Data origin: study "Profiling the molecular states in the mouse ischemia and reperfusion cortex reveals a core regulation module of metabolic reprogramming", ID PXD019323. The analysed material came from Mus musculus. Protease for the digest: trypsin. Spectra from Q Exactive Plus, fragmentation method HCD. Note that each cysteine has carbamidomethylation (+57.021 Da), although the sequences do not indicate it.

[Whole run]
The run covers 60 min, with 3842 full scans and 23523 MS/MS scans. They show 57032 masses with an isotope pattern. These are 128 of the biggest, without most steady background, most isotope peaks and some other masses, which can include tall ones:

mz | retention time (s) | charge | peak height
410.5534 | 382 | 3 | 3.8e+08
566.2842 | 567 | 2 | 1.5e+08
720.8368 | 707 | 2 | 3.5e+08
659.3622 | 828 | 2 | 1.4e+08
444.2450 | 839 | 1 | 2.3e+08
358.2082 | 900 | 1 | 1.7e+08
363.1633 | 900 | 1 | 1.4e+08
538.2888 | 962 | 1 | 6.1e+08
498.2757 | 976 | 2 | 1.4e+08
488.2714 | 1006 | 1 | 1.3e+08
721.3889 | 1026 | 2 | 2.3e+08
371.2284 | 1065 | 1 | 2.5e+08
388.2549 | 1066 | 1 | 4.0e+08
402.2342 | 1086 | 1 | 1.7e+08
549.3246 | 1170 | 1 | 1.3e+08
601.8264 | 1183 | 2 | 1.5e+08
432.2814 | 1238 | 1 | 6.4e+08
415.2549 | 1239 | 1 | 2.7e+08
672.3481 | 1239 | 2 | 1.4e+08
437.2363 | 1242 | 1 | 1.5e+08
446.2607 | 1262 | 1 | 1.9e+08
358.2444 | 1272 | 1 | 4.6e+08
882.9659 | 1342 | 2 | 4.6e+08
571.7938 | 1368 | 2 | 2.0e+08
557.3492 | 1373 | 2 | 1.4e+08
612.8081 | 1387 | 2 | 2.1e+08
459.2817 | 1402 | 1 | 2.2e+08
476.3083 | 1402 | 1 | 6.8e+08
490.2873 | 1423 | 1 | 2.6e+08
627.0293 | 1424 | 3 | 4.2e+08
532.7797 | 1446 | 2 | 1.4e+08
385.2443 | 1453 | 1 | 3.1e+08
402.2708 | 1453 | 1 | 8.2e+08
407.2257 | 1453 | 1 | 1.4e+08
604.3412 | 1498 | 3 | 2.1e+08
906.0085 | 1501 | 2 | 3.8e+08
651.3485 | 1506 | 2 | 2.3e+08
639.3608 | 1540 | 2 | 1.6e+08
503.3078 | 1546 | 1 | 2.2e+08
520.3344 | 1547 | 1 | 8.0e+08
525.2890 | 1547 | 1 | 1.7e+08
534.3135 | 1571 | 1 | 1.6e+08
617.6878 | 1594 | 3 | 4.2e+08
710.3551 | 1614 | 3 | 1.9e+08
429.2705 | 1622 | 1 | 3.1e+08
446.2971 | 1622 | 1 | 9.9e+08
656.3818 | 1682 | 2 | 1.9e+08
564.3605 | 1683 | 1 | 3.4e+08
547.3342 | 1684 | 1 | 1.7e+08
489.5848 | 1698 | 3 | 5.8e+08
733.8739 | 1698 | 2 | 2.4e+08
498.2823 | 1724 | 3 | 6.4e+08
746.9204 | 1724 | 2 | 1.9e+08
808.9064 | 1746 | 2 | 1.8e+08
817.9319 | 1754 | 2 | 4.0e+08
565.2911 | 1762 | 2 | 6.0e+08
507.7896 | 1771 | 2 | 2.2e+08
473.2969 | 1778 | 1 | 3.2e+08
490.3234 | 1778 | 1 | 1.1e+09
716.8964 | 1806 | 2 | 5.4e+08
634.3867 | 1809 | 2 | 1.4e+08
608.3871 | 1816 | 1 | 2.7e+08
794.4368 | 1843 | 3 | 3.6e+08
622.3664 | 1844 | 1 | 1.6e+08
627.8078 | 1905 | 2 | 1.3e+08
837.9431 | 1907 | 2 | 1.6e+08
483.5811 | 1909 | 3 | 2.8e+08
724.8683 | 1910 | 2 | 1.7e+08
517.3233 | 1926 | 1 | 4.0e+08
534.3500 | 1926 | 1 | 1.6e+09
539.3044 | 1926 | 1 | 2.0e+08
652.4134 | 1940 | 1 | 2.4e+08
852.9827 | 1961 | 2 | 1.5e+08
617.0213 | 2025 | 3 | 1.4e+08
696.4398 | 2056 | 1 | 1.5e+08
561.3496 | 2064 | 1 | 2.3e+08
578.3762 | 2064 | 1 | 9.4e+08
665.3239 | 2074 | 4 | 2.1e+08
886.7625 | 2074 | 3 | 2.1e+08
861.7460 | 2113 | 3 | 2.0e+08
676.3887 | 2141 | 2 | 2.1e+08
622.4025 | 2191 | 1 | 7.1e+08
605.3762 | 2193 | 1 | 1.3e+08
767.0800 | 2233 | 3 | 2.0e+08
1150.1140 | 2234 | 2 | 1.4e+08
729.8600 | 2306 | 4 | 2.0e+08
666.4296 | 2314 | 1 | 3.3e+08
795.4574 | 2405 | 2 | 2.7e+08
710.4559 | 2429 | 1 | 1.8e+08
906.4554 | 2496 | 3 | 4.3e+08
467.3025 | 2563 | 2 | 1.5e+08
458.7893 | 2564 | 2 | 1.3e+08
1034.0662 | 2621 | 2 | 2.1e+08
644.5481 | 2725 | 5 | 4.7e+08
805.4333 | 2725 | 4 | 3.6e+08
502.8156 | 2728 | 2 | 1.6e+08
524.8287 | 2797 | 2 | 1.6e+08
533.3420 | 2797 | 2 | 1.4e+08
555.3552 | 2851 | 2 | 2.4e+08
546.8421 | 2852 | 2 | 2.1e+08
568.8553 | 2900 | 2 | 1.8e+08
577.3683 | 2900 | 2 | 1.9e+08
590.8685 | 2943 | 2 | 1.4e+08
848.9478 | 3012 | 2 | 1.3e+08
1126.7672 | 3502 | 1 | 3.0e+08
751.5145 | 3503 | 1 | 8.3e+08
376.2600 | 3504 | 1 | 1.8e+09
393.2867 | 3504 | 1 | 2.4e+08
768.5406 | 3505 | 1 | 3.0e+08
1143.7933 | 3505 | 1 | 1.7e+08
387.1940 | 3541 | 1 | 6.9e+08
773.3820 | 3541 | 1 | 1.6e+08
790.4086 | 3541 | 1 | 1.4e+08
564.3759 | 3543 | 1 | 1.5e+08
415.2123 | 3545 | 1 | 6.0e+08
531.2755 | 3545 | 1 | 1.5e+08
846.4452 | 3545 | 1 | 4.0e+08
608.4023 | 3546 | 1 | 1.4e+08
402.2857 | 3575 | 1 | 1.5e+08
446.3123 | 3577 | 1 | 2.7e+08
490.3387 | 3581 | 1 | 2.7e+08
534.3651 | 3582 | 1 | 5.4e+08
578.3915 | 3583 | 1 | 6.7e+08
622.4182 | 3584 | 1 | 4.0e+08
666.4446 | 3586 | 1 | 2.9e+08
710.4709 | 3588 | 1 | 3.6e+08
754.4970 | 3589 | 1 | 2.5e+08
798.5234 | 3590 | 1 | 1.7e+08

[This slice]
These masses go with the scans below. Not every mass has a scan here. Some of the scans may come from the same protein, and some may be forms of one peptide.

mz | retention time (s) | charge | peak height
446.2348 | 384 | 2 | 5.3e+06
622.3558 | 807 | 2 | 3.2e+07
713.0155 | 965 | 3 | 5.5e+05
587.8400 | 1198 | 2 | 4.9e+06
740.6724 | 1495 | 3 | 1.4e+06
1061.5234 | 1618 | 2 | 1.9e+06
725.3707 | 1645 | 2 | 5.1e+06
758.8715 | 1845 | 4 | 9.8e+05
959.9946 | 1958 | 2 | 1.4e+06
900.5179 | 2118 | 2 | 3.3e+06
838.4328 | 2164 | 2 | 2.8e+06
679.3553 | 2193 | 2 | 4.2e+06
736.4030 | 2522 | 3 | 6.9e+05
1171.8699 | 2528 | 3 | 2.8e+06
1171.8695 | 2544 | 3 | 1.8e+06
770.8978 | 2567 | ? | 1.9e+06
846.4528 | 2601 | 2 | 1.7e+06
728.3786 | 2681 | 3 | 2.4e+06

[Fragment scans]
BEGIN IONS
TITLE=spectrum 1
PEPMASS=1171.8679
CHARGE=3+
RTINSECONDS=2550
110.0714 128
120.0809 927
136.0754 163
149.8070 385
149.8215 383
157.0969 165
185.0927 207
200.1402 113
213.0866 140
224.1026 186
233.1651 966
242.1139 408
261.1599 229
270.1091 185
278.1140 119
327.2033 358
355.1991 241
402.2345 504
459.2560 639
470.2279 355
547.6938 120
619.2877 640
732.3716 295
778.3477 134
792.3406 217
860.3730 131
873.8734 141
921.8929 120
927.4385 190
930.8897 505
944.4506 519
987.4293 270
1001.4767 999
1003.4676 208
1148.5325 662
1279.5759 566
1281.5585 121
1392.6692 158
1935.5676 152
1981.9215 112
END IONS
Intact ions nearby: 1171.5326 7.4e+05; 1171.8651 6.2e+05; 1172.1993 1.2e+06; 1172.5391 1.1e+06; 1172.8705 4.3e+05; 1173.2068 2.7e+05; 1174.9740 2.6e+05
Ranked matches:
1. LFPSGLDQK[hydroxyisobutyryl]DMHGDSEYNIMFGPDICGPGTK with an M+1 precursor - less likely
From: Calreticulin (Calr, P14211), if the peptide is right
Fragment matches: 1001.4767 y10, 233.1651 a2, 120.0809 F immonium, 1148.5325 y11, 619.2877 y6, 459.2560 y5, 1279.5759 y12, 944.4506 y9, 402.2345 y4, 242.1139 PSG internal, 470.2279 PSGLD internal, 732.3716 y7, 355.1991 PSGL internal, 261.1599 b2, 185.0927 PS internal, 224.1026 PSG-H2O internal, 270.1091 GPD internal, 157.0969 PS-CO internal, 136.0754 Y immonium, 1392.6692 y13, 213.0866 PD internal, 110.0714 H immonium, 278.1140 YN internal

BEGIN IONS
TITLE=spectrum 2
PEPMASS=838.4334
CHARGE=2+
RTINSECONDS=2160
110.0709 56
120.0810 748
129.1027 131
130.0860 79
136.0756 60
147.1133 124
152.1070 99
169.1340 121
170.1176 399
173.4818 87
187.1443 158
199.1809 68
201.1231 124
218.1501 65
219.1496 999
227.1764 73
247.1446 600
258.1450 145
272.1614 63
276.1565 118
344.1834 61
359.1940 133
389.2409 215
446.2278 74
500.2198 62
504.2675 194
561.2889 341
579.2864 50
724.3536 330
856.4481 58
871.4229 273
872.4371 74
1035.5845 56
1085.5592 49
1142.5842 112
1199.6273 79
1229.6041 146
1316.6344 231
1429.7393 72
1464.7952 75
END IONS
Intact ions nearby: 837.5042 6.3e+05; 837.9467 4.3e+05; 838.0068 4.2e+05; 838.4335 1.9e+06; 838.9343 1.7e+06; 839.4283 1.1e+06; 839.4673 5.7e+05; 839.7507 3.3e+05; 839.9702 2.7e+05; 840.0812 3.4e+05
Ranked matches:
1. FVLSSGK[hydroxyisobutyryl]FYGDLEK - highly likely
From: Calreticulin (Calr, P14211)
Fragment matches: 219.1496 a2, 120.0810 F immonium, 247.1446 b2, 561.2889 y5, 724.3536 y6, 871.4229 y7, 1316.6344 y11, 389.2409 y3, 504.2675 y4, 1229.6041 y10, 258.1450 y2-H2O, 359.1940 SGK[hydroxyisobutyryl] internal, 129.1027 y1-H2O, 201.1231 LS internal, 147.1133 y1, 276.1565 y2, 1142.5842 y9, 130.0860 y1-NH3, 446.2278 SSGK[hydroxyisobutyryl] internal, 1429.7393 y12, 272.1614 GK[hydroxyisobutyryl] internal, 136.0756 Y immonium, 1085.5592 y8

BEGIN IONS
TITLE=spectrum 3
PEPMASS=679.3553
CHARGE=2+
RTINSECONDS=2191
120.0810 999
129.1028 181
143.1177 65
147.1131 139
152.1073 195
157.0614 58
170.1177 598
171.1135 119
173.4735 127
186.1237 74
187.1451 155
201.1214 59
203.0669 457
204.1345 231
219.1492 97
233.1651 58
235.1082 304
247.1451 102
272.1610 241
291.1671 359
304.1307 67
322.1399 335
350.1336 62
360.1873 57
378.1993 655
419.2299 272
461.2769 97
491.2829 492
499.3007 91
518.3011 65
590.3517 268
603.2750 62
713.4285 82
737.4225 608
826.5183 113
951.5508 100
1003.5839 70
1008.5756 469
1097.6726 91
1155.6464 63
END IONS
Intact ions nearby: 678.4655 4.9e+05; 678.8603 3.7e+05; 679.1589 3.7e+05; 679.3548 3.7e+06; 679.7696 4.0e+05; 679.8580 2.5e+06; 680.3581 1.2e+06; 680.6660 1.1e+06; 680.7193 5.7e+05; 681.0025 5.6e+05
Ranked matches:
1. SDFGK[hydroxyisobutyryl]FVLSSGK - highly likely
From: Calreticulin (Calr, P14211)
Fragment matches: 120.0810 F immonium, 378.1993 y4, 737.4225 y7, 491.2829 y5, 1008.5756 y9, 203.0669 b2, 291.1671 y3, 322.1399 a3, 419.2299 FGK[hydroxyisobutyryl] internal, 590.3517 y6, 272.1610 GK[hydroxyisobutyryl] internal, 204.1345 y2, 129.1028 y1-H2O, 147.1131 y1, 247.1451 FV internal, 951.5508 y8, 219.1492 FV-CO internal, 461.2769 K[hydroxyisobutyryl]FV internal, 186.1237 y2-H2O, 518.3011 GK[hydroxyisobutyryl]FV internal, 1155.6464 y10, 350.1336 b3, 603.2750 b5-H2O, 360.1873 y4-H2O

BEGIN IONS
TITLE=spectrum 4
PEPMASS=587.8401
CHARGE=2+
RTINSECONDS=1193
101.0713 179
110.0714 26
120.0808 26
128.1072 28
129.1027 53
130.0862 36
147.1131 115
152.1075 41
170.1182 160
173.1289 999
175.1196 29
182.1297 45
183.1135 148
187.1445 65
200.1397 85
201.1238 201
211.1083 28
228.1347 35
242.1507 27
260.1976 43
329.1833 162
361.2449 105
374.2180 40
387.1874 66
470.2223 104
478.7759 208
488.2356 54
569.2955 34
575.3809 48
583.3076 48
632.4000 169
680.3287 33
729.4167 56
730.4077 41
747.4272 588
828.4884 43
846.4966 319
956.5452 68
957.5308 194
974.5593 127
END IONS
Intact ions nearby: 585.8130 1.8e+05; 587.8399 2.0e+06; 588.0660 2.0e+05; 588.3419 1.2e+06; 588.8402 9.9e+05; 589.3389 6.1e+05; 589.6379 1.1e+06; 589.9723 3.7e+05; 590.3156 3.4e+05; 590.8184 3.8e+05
Ranked matches:
1. SIQVDGK[hydroxyisobutyryl]TIK - highly likely
From: Ras-related protein Rab-11B (Rab11b, P46638) (or a close relative)
Fragment matches: 173.1289 a2, 747.4272 y6, 846.4966 y7, 478.7759 y8-H2O^2, 201.1238 b2, 957.5308 y8-NH3, 101.0713 Q immonium, 632.4000 y5, 329.1833 b3, 183.1135 b2-H2O, 974.5593 y8, 147.1131 y1, 361.2449 y3, 200.1397 QV-CO internal, 956.5452 y8-H2O, 387.1874 DGK[hydroxyisobutyryl] internal, 729.4167 y6-H2O, 488.2356 DGK[hydroxyisobutyryl]T internal, 129.1027 y1-H2O, 575.3809 y4, 828.4884 y7-H2O, 260.1976 y2, 730.4077 y6-NH3, 374.2180 y6^2, 130.0862 y1-NH3, 228.1347 QV internal, 242.1507 IQ internal

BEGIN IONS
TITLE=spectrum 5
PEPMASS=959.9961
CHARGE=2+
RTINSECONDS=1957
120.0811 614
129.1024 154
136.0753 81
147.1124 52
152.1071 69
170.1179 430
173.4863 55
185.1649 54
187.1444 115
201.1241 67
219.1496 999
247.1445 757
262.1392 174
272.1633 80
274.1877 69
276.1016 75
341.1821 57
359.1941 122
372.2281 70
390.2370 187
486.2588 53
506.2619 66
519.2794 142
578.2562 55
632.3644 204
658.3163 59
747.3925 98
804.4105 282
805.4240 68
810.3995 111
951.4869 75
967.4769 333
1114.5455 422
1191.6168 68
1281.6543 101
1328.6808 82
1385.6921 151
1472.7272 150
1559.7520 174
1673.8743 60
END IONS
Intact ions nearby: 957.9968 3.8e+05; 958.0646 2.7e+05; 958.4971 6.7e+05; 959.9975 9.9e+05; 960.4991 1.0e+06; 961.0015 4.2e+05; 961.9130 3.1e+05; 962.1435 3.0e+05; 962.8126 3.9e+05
Relative to scan 2, this peptide measures about 243.13 Da heavier. Recurring here: scan 2's b2 and y1. Shifted by that mass: that scan's y2 to 519.2794 (y4 here), y3 to 632.3644 (y5 here), y4 to 747.3925 (y6 here), y5 to 804.4105 (y7 here), y6 to 967.4769 (y8 here).
Ranked matches:
1. FVLSSGK[hydroxyisobutyryl]FYGDLEKDK - highly likely
From: Calreticulin (Calr, P14211)
Fragment matches: 219.1496 a2, 247.1445 b2, 120.0811 F immonium, 1114.5455 y9, 967.4769 y8, 804.4105 y7, 632.3644 y5, 390.2370 y3, 262.1392 y2, 1559.7520 y13, 129.1024 y1-H2O, 1385.6921 y11, 1472.7272 y12, 519.2794 y4, 359.1941 SGK[hydroxyisobutyryl] internal, 747.3925 y6, 1328.6808 y10, 136.0753 Y immonium, 272.1633 GK[hydroxyisobutyryl] internal, 951.4869 precursor-NH3^2, 372.2281 y3-H2O, 201.1241 LS internal, 506.2619 SGK[hydroxyisobutyryl]F internal, 341.1821 SGK[hydroxyisobutyryl]-H2O internal, 486.2588 DLEK internal, 147.1124 y1

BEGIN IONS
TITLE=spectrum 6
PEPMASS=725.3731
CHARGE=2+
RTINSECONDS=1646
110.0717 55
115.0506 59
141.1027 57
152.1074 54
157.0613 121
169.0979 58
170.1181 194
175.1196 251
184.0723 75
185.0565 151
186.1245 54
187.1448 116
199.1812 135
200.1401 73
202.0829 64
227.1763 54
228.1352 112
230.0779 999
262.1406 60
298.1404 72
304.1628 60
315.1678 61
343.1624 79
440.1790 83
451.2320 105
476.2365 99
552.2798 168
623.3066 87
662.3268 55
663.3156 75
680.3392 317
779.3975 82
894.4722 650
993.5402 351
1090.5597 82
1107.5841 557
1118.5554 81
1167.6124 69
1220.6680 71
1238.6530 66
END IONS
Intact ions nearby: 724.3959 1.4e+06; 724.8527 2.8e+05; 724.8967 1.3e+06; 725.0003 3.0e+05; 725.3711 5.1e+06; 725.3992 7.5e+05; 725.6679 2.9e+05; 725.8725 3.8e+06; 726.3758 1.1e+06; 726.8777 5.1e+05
Ranked matches:
1. DNINVK[hydroxyisobutyryl]QTFER - highly likely
From: Ras-related protein Rab-3C (Rab3c, P62823) (or a close relative)
Fragment matches: 230.0779 b2, 894.4722 y6, 1107.5841 y8, 993.5402 y7, 680.3392 y5, 175.1196 y1, 552.2798 y4, 228.1352 NI internal, 451.2320 y3, 440.1790 b4-NH3, 1090.5597 y8-NH3, 343.1624 b3, 663.3156 y5-NH3, 200.1401 NI-CO internal, 1220.6680 y9, 202.0829 a2, 315.1678 a3, 304.1628 y2, 662.3268 y5-H2O

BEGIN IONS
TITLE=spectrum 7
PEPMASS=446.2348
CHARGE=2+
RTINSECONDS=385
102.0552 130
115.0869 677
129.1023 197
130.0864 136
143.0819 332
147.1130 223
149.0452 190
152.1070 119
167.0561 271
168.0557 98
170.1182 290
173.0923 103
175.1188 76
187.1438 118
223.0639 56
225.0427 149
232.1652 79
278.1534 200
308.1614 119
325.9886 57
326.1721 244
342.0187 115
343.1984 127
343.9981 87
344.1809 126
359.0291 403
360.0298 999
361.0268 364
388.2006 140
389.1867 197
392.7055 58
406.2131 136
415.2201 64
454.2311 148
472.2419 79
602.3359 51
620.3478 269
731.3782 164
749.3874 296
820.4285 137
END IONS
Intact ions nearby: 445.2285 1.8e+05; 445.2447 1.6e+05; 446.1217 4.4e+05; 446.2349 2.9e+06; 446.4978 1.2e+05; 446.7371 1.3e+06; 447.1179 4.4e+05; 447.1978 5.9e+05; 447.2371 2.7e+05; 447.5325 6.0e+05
Ranked matches:
1. AAEK[hydroxyisobutyryl]QMK - highly likely
From: Calreticulin (Calr, P14211)
Fragment matches: 115.0869 a2, 143.0819 b2, 749.3874 y5, 620.3478 y4, 147.1130 y1, 278.1534 y2, 129.1023 y1-H2O, 389.1867 y3-NH3, 731.3782 y5-H2O, 454.2311 EK[hydroxyisobutyryl]Q-H2O internal, 388.2006 y3-H2O, 820.4285 y6, 130.0864 y1-NH3, 406.2131 y3, 102.0552 E immonium, 472.2419 EK[hydroxyisobutyryl]Q internal, 415.2201 AEK[hydroxyisobutyryl] internal, 602.3359 y4-H2O

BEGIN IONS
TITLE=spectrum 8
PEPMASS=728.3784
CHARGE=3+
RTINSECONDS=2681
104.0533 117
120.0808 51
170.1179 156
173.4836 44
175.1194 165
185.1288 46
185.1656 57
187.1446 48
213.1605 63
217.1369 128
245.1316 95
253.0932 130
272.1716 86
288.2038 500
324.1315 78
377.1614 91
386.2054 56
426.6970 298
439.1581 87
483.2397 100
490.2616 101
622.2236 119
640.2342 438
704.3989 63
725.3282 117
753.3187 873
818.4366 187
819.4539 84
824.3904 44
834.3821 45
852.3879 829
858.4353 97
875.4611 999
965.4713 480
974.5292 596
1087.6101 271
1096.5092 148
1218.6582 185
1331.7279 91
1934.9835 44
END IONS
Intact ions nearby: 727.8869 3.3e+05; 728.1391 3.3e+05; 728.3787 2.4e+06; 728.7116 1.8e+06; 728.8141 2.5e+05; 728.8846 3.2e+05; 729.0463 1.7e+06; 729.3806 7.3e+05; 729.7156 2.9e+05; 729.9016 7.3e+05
Ranked matches:
1. DHADSNIVIMLVGNK[hydroxyisobutyryl]SDLR - highly likely
From: Ras-related protein Rab-11B (Rab11b, P46638) (or a close relative)
Fragment matches: 875.4611 y7, 753.3187 b7, 852.3879 b8, 974.5292 y8, 288.2038 y2, 965.4713 b9, 640.2342 b6, 426.6970 b8^2, 1087.6101 y9, 818.4366 y6, 1218.6582 y10, 175.1194 y1, 1096.5092 b10, 253.0932 b2, 217.1369 IM-CO internal, 622.2236 b6-H2O, 104.0533 M immonium, 725.3282 a7, 490.2616 y4, 483.2397 b9^2, 858.4353 y7-NH3, 245.1316 IM internal, 377.1614 b7^2, 1331.7279 y11, 439.1581 b4, 324.1315 b3, 213.1605 IV internal, 704.3989 y5, 185.1656 IV-CO internal, 386.2054 y3-NH3, 834.3821 b8-H2O, 824.3904 a8

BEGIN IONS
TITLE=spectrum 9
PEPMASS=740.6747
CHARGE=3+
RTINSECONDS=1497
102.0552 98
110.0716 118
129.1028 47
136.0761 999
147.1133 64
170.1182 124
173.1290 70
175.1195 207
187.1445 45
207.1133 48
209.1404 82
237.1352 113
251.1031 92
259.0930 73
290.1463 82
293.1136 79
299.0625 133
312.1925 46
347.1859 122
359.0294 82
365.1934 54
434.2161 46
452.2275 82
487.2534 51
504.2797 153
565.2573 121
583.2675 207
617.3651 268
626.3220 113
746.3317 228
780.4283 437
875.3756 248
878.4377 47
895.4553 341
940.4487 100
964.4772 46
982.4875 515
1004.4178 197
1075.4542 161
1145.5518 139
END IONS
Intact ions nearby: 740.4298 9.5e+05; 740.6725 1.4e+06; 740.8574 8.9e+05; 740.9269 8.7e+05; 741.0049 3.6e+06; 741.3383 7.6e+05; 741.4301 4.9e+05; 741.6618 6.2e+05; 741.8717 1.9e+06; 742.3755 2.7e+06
Ranked matches:
1. HVQSMYEEAYSDYLK[hydroxyisobutyryl]DR - highly likely
From: Tetraspanin-2 (Tspan2, Q922J6)
Fragment matches: 136.0761 Y immonium, 982.4875 y7, 780.4283 y5, 895.4553 y6, 617.3651 y4, 875.3756 b7, 746.3317 b6, 583.2675 b5, 175.1195 y1, 1004.4178 b8, 1075.4542 b9, 504.2797 y3, 1145.5518 y8, 347.1859 b3-H2O, 565.2573 b5-H2O, 110.0716 H immonium, 237.1352 b2, 102.0552 E immonium, 251.1031 YS internal, 209.1404 a2, 452.2275 b4, 290.1463 y2, 293.1136 YE internal, 259.0930 EE internal, 365.1934 b3, 487.2534 y3-NH3, 964.4772 y7-H2O, 434.2161 b4-H2O

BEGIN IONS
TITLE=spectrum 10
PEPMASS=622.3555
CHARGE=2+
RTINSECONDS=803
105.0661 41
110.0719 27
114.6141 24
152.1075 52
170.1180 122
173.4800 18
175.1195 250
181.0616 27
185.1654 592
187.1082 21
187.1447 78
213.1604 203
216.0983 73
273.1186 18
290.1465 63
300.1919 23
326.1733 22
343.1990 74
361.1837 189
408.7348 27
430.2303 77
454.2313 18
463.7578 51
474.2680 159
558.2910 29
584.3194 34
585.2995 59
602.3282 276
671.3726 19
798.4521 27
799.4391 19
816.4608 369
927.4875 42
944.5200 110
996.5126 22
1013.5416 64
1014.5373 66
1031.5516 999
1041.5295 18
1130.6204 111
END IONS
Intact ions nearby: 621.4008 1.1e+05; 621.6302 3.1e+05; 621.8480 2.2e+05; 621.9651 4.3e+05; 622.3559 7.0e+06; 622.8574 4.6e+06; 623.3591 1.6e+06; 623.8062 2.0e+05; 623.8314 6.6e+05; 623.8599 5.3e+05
Ranked matches:
1. IVSQK[hydroxyisobutyryl]QIADR - highly likely
From: Ras-related protein Rab-11B (Rab11b, P46638)
Fragment matches: 1031.5516 y8, 185.1654 a2, 816.4608 y6, 602.3282 y5, 175.1195 y1, 213.1604 b2, 361.1837 y3, 474.2680 y4, 1130.6204 y9, 944.5200 y7, 430.2303 SQK[hydroxyisobutyryl] internal, 343.1990 QK[hydroxyisobutyryl] internal, 216.0983 SQ internal, 1014.5373 y8-H2O iso1, 1013.5416 y8-H2O, 290.1465 y2, 585.2995 y5-NH3, 463.7578 y7-H2O^2, 927.4875 y7-NH3, 584.3194 y5-H2O, 558.2910 SQK[hydroxyisobutyryl]Q internal, 408.7348 y6^2, 798.4521 y6-H2O, 300.1919 b3, 187.1082 VS internal, 799.4391 y6-NH3, 273.1186 y2-NH3

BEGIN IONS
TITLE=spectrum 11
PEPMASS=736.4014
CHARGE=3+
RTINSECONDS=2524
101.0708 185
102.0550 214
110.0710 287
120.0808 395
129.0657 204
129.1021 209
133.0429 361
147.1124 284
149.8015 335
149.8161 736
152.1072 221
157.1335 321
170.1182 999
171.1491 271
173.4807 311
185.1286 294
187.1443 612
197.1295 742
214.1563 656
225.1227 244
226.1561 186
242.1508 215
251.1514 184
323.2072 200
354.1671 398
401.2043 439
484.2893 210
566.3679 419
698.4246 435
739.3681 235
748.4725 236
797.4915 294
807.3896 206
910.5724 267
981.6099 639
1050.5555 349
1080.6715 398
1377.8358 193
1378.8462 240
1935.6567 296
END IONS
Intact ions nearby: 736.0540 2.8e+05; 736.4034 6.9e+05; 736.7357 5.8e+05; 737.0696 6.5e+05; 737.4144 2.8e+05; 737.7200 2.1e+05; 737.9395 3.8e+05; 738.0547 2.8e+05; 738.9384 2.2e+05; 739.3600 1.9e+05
Ranked matches:
1. QIEACGGNPSLVALVK[hydroxyisobutyryl]HLSK - about even
From: Geranylgeranyl pyrophosphate synthase (Ggps1, Q9WTN0), if the peptide is right
Fragment matches: 214.1563 a2, 981.6099 y8, 698.4246 y5, 354.1671 b3-NH3, 1080.6715 y9, 133.0429 C(cam) immonium, 797.4915 y6, 110.0710 H immonium, 147.1124 y1, 910.5724 y7, 225.1227 b2-NH3, 1378.8462 y12 iso1, 242.1508 b2, 102.0550 E immonium, 484.2893 y4, 129.1021 y1-H2O, 1377.8358 y12, 101.0708 a1

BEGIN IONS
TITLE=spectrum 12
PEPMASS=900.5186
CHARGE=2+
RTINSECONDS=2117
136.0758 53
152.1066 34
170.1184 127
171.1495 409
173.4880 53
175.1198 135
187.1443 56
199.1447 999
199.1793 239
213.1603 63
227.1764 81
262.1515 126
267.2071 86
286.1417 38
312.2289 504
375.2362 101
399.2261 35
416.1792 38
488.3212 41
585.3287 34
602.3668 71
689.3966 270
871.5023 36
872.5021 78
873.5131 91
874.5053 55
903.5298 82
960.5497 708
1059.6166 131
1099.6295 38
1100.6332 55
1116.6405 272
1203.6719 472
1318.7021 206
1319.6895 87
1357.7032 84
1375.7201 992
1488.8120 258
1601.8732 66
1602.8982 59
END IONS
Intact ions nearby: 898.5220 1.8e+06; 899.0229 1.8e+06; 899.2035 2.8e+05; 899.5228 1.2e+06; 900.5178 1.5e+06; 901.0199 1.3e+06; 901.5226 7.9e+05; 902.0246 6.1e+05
Ranked matches:
1. VVLIGDSGVGK[hydroxyisobutyryl]SNLLSR - highly likely
From: Ras-related protein Rab-11B (Rab11b, P46638) (or a close relative)
Fragment matches: 199.1447 b2, 1375.7201 y13, 960.5497 y8, 312.2289 b3, 1203.6719 y11, 171.1495 a2, 1116.6405 y10, 689.3966 y6, 1488.8120 y14, 199.1793 LI-CO internal, 1318.7021 y12, 175.1198 y1, 1059.6166 y9, 262.1515 y2, 375.2362 y3, 1357.7032 y13-H2O, 903.5298 y7, 227.1764 LI internal, 602.3668 y5, 213.1603 VL internal, 488.3212 y4, 286.1417 IGD internal, 399.2261 LIGD internal

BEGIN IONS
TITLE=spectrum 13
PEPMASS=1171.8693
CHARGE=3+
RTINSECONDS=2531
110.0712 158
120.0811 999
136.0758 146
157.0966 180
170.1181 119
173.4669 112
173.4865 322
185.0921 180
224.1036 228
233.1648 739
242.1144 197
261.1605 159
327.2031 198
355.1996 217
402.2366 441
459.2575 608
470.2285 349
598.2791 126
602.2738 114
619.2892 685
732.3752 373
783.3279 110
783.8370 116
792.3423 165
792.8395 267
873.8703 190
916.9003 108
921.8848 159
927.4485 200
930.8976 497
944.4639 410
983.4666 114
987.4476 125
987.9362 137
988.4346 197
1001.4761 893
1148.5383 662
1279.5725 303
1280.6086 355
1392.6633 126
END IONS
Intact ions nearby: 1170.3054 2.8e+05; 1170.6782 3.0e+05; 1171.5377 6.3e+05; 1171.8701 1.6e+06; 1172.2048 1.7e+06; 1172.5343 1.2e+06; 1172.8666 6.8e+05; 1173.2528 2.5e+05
Ranked matches:
1. LFPSGLDQK[hydroxyisobutyryl]DMHGDSEYNIMFGPDICGPGTK with an M+1 precursor - about even
From: Calreticulin (Calr, P14211), if the peptide is right
Fragment matches: 120.0811 F immonium, 1001.4761 y10, 233.1648 a2, 619.2892 y6, 1148.5383 y11, 459.2575 y5, 402.2366 y4, 944.4639 y9, 732.3752 y7, 470.2285 PSGLD internal, 1279.5725 y12, 224.1036 PSG-H2O internal, 355.1996 PSGL internal, 242.1144 PSG internal, 185.0921 PS internal, 157.0966 PS-CO internal, 261.1605 b2, 110.0712 H immonium, 136.0758 Y immonium, 1392.6633 y13, 983.4666 y10-H2O

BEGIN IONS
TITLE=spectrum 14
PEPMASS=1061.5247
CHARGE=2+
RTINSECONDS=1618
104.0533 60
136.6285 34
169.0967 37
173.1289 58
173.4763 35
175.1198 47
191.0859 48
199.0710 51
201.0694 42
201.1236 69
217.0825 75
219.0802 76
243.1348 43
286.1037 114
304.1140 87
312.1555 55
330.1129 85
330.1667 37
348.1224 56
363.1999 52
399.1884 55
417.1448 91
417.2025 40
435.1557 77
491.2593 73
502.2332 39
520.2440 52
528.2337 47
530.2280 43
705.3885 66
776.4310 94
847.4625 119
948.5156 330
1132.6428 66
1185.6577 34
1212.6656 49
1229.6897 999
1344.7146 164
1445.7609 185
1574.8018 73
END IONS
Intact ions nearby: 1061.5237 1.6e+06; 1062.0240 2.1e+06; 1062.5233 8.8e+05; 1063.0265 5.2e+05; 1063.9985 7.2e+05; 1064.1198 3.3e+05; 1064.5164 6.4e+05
Ranked matches:
1. MSESLETDPAITAAK[hydroxyisobutyryl]QSTR - highly likely
From: Ras-related protein Rab-3C (Rab3c, P62823)
Fragment matches: 1229.6897 y11, 948.5156 y8, 1445.7609 y13, 1344.7146 y12, 847.4625 y7, 286.1037 SES-H2O internal, 776.4310 y6, 417.1448 b4-H2O, 304.1140 SES internal, 330.1129 b3-H2O, 435.1557 b4, 219.0802 b2, 217.0825 SE internal, 491.2593 y4, 1574.8018 y14, 201.1236 SL internal, 1132.6428 y10, 705.3885 y5, 104.0533 M immonium, 173.1289 SL-CO internal, 348.1224 b3, 312.1555 ESL-H2O internal, 363.1999 y3, 199.0710 SE-H2O internal, 1212.6656 y11-NH3, 191.0859 a2, 175.1198 y1, 530.2280 b5-H2O, 243.1348 LE internal, 201.0694 b2-H2O, 417.2025 SESL internal, 330.1667 ESL internal, 169.0967 PA internal

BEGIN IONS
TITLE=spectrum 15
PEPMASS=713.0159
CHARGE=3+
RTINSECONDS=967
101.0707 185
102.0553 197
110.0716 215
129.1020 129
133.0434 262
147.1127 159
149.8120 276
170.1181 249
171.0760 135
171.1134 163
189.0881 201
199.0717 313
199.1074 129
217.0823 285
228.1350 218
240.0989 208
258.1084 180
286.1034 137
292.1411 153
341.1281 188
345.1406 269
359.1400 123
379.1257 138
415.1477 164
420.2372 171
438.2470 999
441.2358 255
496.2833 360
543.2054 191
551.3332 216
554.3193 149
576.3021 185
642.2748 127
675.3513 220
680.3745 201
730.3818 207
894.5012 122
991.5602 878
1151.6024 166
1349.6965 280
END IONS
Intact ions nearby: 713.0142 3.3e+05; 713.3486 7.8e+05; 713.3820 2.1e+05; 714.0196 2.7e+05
Ranked matches:
1. ESSEQVQPTCPK[hydroxyisobutyryl]ELPGHK - highly likely
From: Tetraspanin-2 (Tspan2, Q922J6)
Fragment matches: 438.2470 y4, 991.5602 y8, 496.2833 y8^2, 199.0717 b2-H2O, 217.0823 b2, 1349.6965 y11, 345.1406 SEQ internal, 133.0434 C(cam) immonium, 441.2358 PK[hydroxyisobutyryl]E internal, 675.3513 y11^2, 228.1350 QV internal, 551.3332 y5, 110.0716 H immonium, 240.0989 EQ-H2O internal, 730.3818 y12-H2O^2, 680.3745 y6, 189.0881 a2, 102.0553 a1, 543.2054 b5-H2O, 341.1281 PTC-H2O internal, 576.3021 y9^2, 101.0707 Q immonium, 258.1084 EQ internal, 420.2372 y4-H2O, 1151.6024 y9, 415.1477 b4-H2O, 171.1134 PT-CO internal, 147.1127 y1, 292.1411 PGH internal, 554.3193 PK[hydroxyisobutyryl]EL internal, 286.1034 b3-H2O, 129.1020 y1-H2O, 199.1074 PT internal, 642.2748 b6-H2O, 359.1400 PTC internal, 894.5012 y7

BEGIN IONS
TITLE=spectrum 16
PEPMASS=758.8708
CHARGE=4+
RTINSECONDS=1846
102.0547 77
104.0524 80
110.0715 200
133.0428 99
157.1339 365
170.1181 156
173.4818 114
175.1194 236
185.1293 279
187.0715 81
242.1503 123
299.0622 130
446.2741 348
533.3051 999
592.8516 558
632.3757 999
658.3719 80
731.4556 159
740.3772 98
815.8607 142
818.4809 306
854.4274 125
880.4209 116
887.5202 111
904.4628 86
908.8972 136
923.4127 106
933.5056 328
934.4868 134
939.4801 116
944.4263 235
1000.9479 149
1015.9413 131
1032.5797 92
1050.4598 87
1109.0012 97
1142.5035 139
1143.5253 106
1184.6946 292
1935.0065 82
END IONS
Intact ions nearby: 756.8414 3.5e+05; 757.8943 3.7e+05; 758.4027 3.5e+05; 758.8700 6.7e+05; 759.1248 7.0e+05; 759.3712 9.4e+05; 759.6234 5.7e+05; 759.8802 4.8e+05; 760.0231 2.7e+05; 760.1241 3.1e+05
Ranked matches:
1. LAGECGGK[hydroxyisobutyryl]NFHFVHSSADVDSVVSGTLR - less likely
From: Delta-1-pyrroline-5-carboxylate dehydrogenase, mitochondrial (Aldh4a1, Q8CHT0), if the peptide is right
Fragment matches: 533.3051 y5, 632.3757 y6, 157.1339 a2, 446.2741 y4, 933.5056 y9, 818.4809 y8, 185.1293 b2, 175.1194 y1, 110.0715 H immonium, 731.4556 y7, 1000.9479 b18^2, 1142.5035 b21-H2O^2, 242.1503 b3, 133.0428 C(cam) immonium, 1032.5797 y10, 187.0715 GE internal, 102.0547 E immonium

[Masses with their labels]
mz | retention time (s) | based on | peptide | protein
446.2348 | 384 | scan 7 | AAEK[hydroxyisobutyryl]QMK | Calr
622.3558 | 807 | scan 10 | IVSQK[hydroxyisobutyryl]QIADR | Rab11b
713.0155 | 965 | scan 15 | ESSEQVQPTCPK[hydroxyisobutyryl]ELPGHK | Tspan2
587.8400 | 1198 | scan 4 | SIQVDGK[hydroxyisobutyryl]TIK | Rab11b (or a close relative)
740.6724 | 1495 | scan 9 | HVQSMYEEAYSDYLK[hydroxyisobutyryl]DR | Tspan2
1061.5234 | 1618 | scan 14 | MSESLETDPAITAAK[hydroxyisobutyryl]QSTR | Rab3c
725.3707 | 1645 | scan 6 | DNINVK[hydroxyisobutyryl]QTFER | Rab3c (or a close relative)
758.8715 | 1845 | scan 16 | LAGECGGK[hydroxyisobutyryl]NFHFVHSSADVDSVVSGTLR (only a guess) | Aldh4a1, if the peptide is right
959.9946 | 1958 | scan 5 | FVLSSGK[hydroxyisobutyryl]FYGDLEKDK | Calr
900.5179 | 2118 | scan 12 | VVLIGDSGVGK[hydroxyisobutyryl]SNLLSR | Rab11b (or a close relative)
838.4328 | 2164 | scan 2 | FVLSSGK[hydroxyisobutyryl]FYGDLEK | Calr
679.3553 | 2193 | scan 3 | SDFGK[hydroxyisobutyryl]FVLSSGK | Calr
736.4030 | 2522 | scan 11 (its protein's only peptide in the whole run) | QIEACGGNPSLVALVK[hydroxyisobutyryl]HLSK (only a guess) | Ggps1, if the peptide is right (rests on one peptide)
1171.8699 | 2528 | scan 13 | LFPSGLDQK[hydroxyisobutyryl]DMHGDSEYNIMFGPDICGPGTK with an M+1 precursor (only a guess) | Calr, if the peptide is right
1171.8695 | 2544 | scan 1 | LFPSGLDQK[hydroxyisobutyryl]DMHGDSEYNIMFGPDICGPGTK with an M+1 precursor (only a guess) | Calr, if the peptide is right
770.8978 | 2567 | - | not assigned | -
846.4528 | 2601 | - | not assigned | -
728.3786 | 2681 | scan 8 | DHADSNIVIMLVGNK[hydroxyisobutyryl]SDLR | Rab11b (or a close relative)

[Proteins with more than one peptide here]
- Scans 2, 3, 5 and 7: 4 peptides of Calreticulin (Calr, P14211). These scans cover residues 44-64 and 352-358 of its 416 residues. Scans 1 and 13 may belong here too.
- Scans 4, 8, 10 and 12: 4 peptides of Ras-related protein Rab-11B (Rab11b, P46638). These scans cover residues 14-30, 52-61, 111-129 and 175-184 of its 218 residues. 3 of the peptides could also come from a close relative.
- Scans 6 and 14: 2 peptides of Ras-related protein Rab-3C (Rab3c, P62823). These scans cover residues 176-186 and 195-213 of its 227 residues. 1 of the peptides could also come from a close relative.
- Scans 9 and 15: 2 peptides of Tetraspanin-2 (Tspan2, Q922J6). These scans cover residues 119-135 and 155-172 of its 221 residues.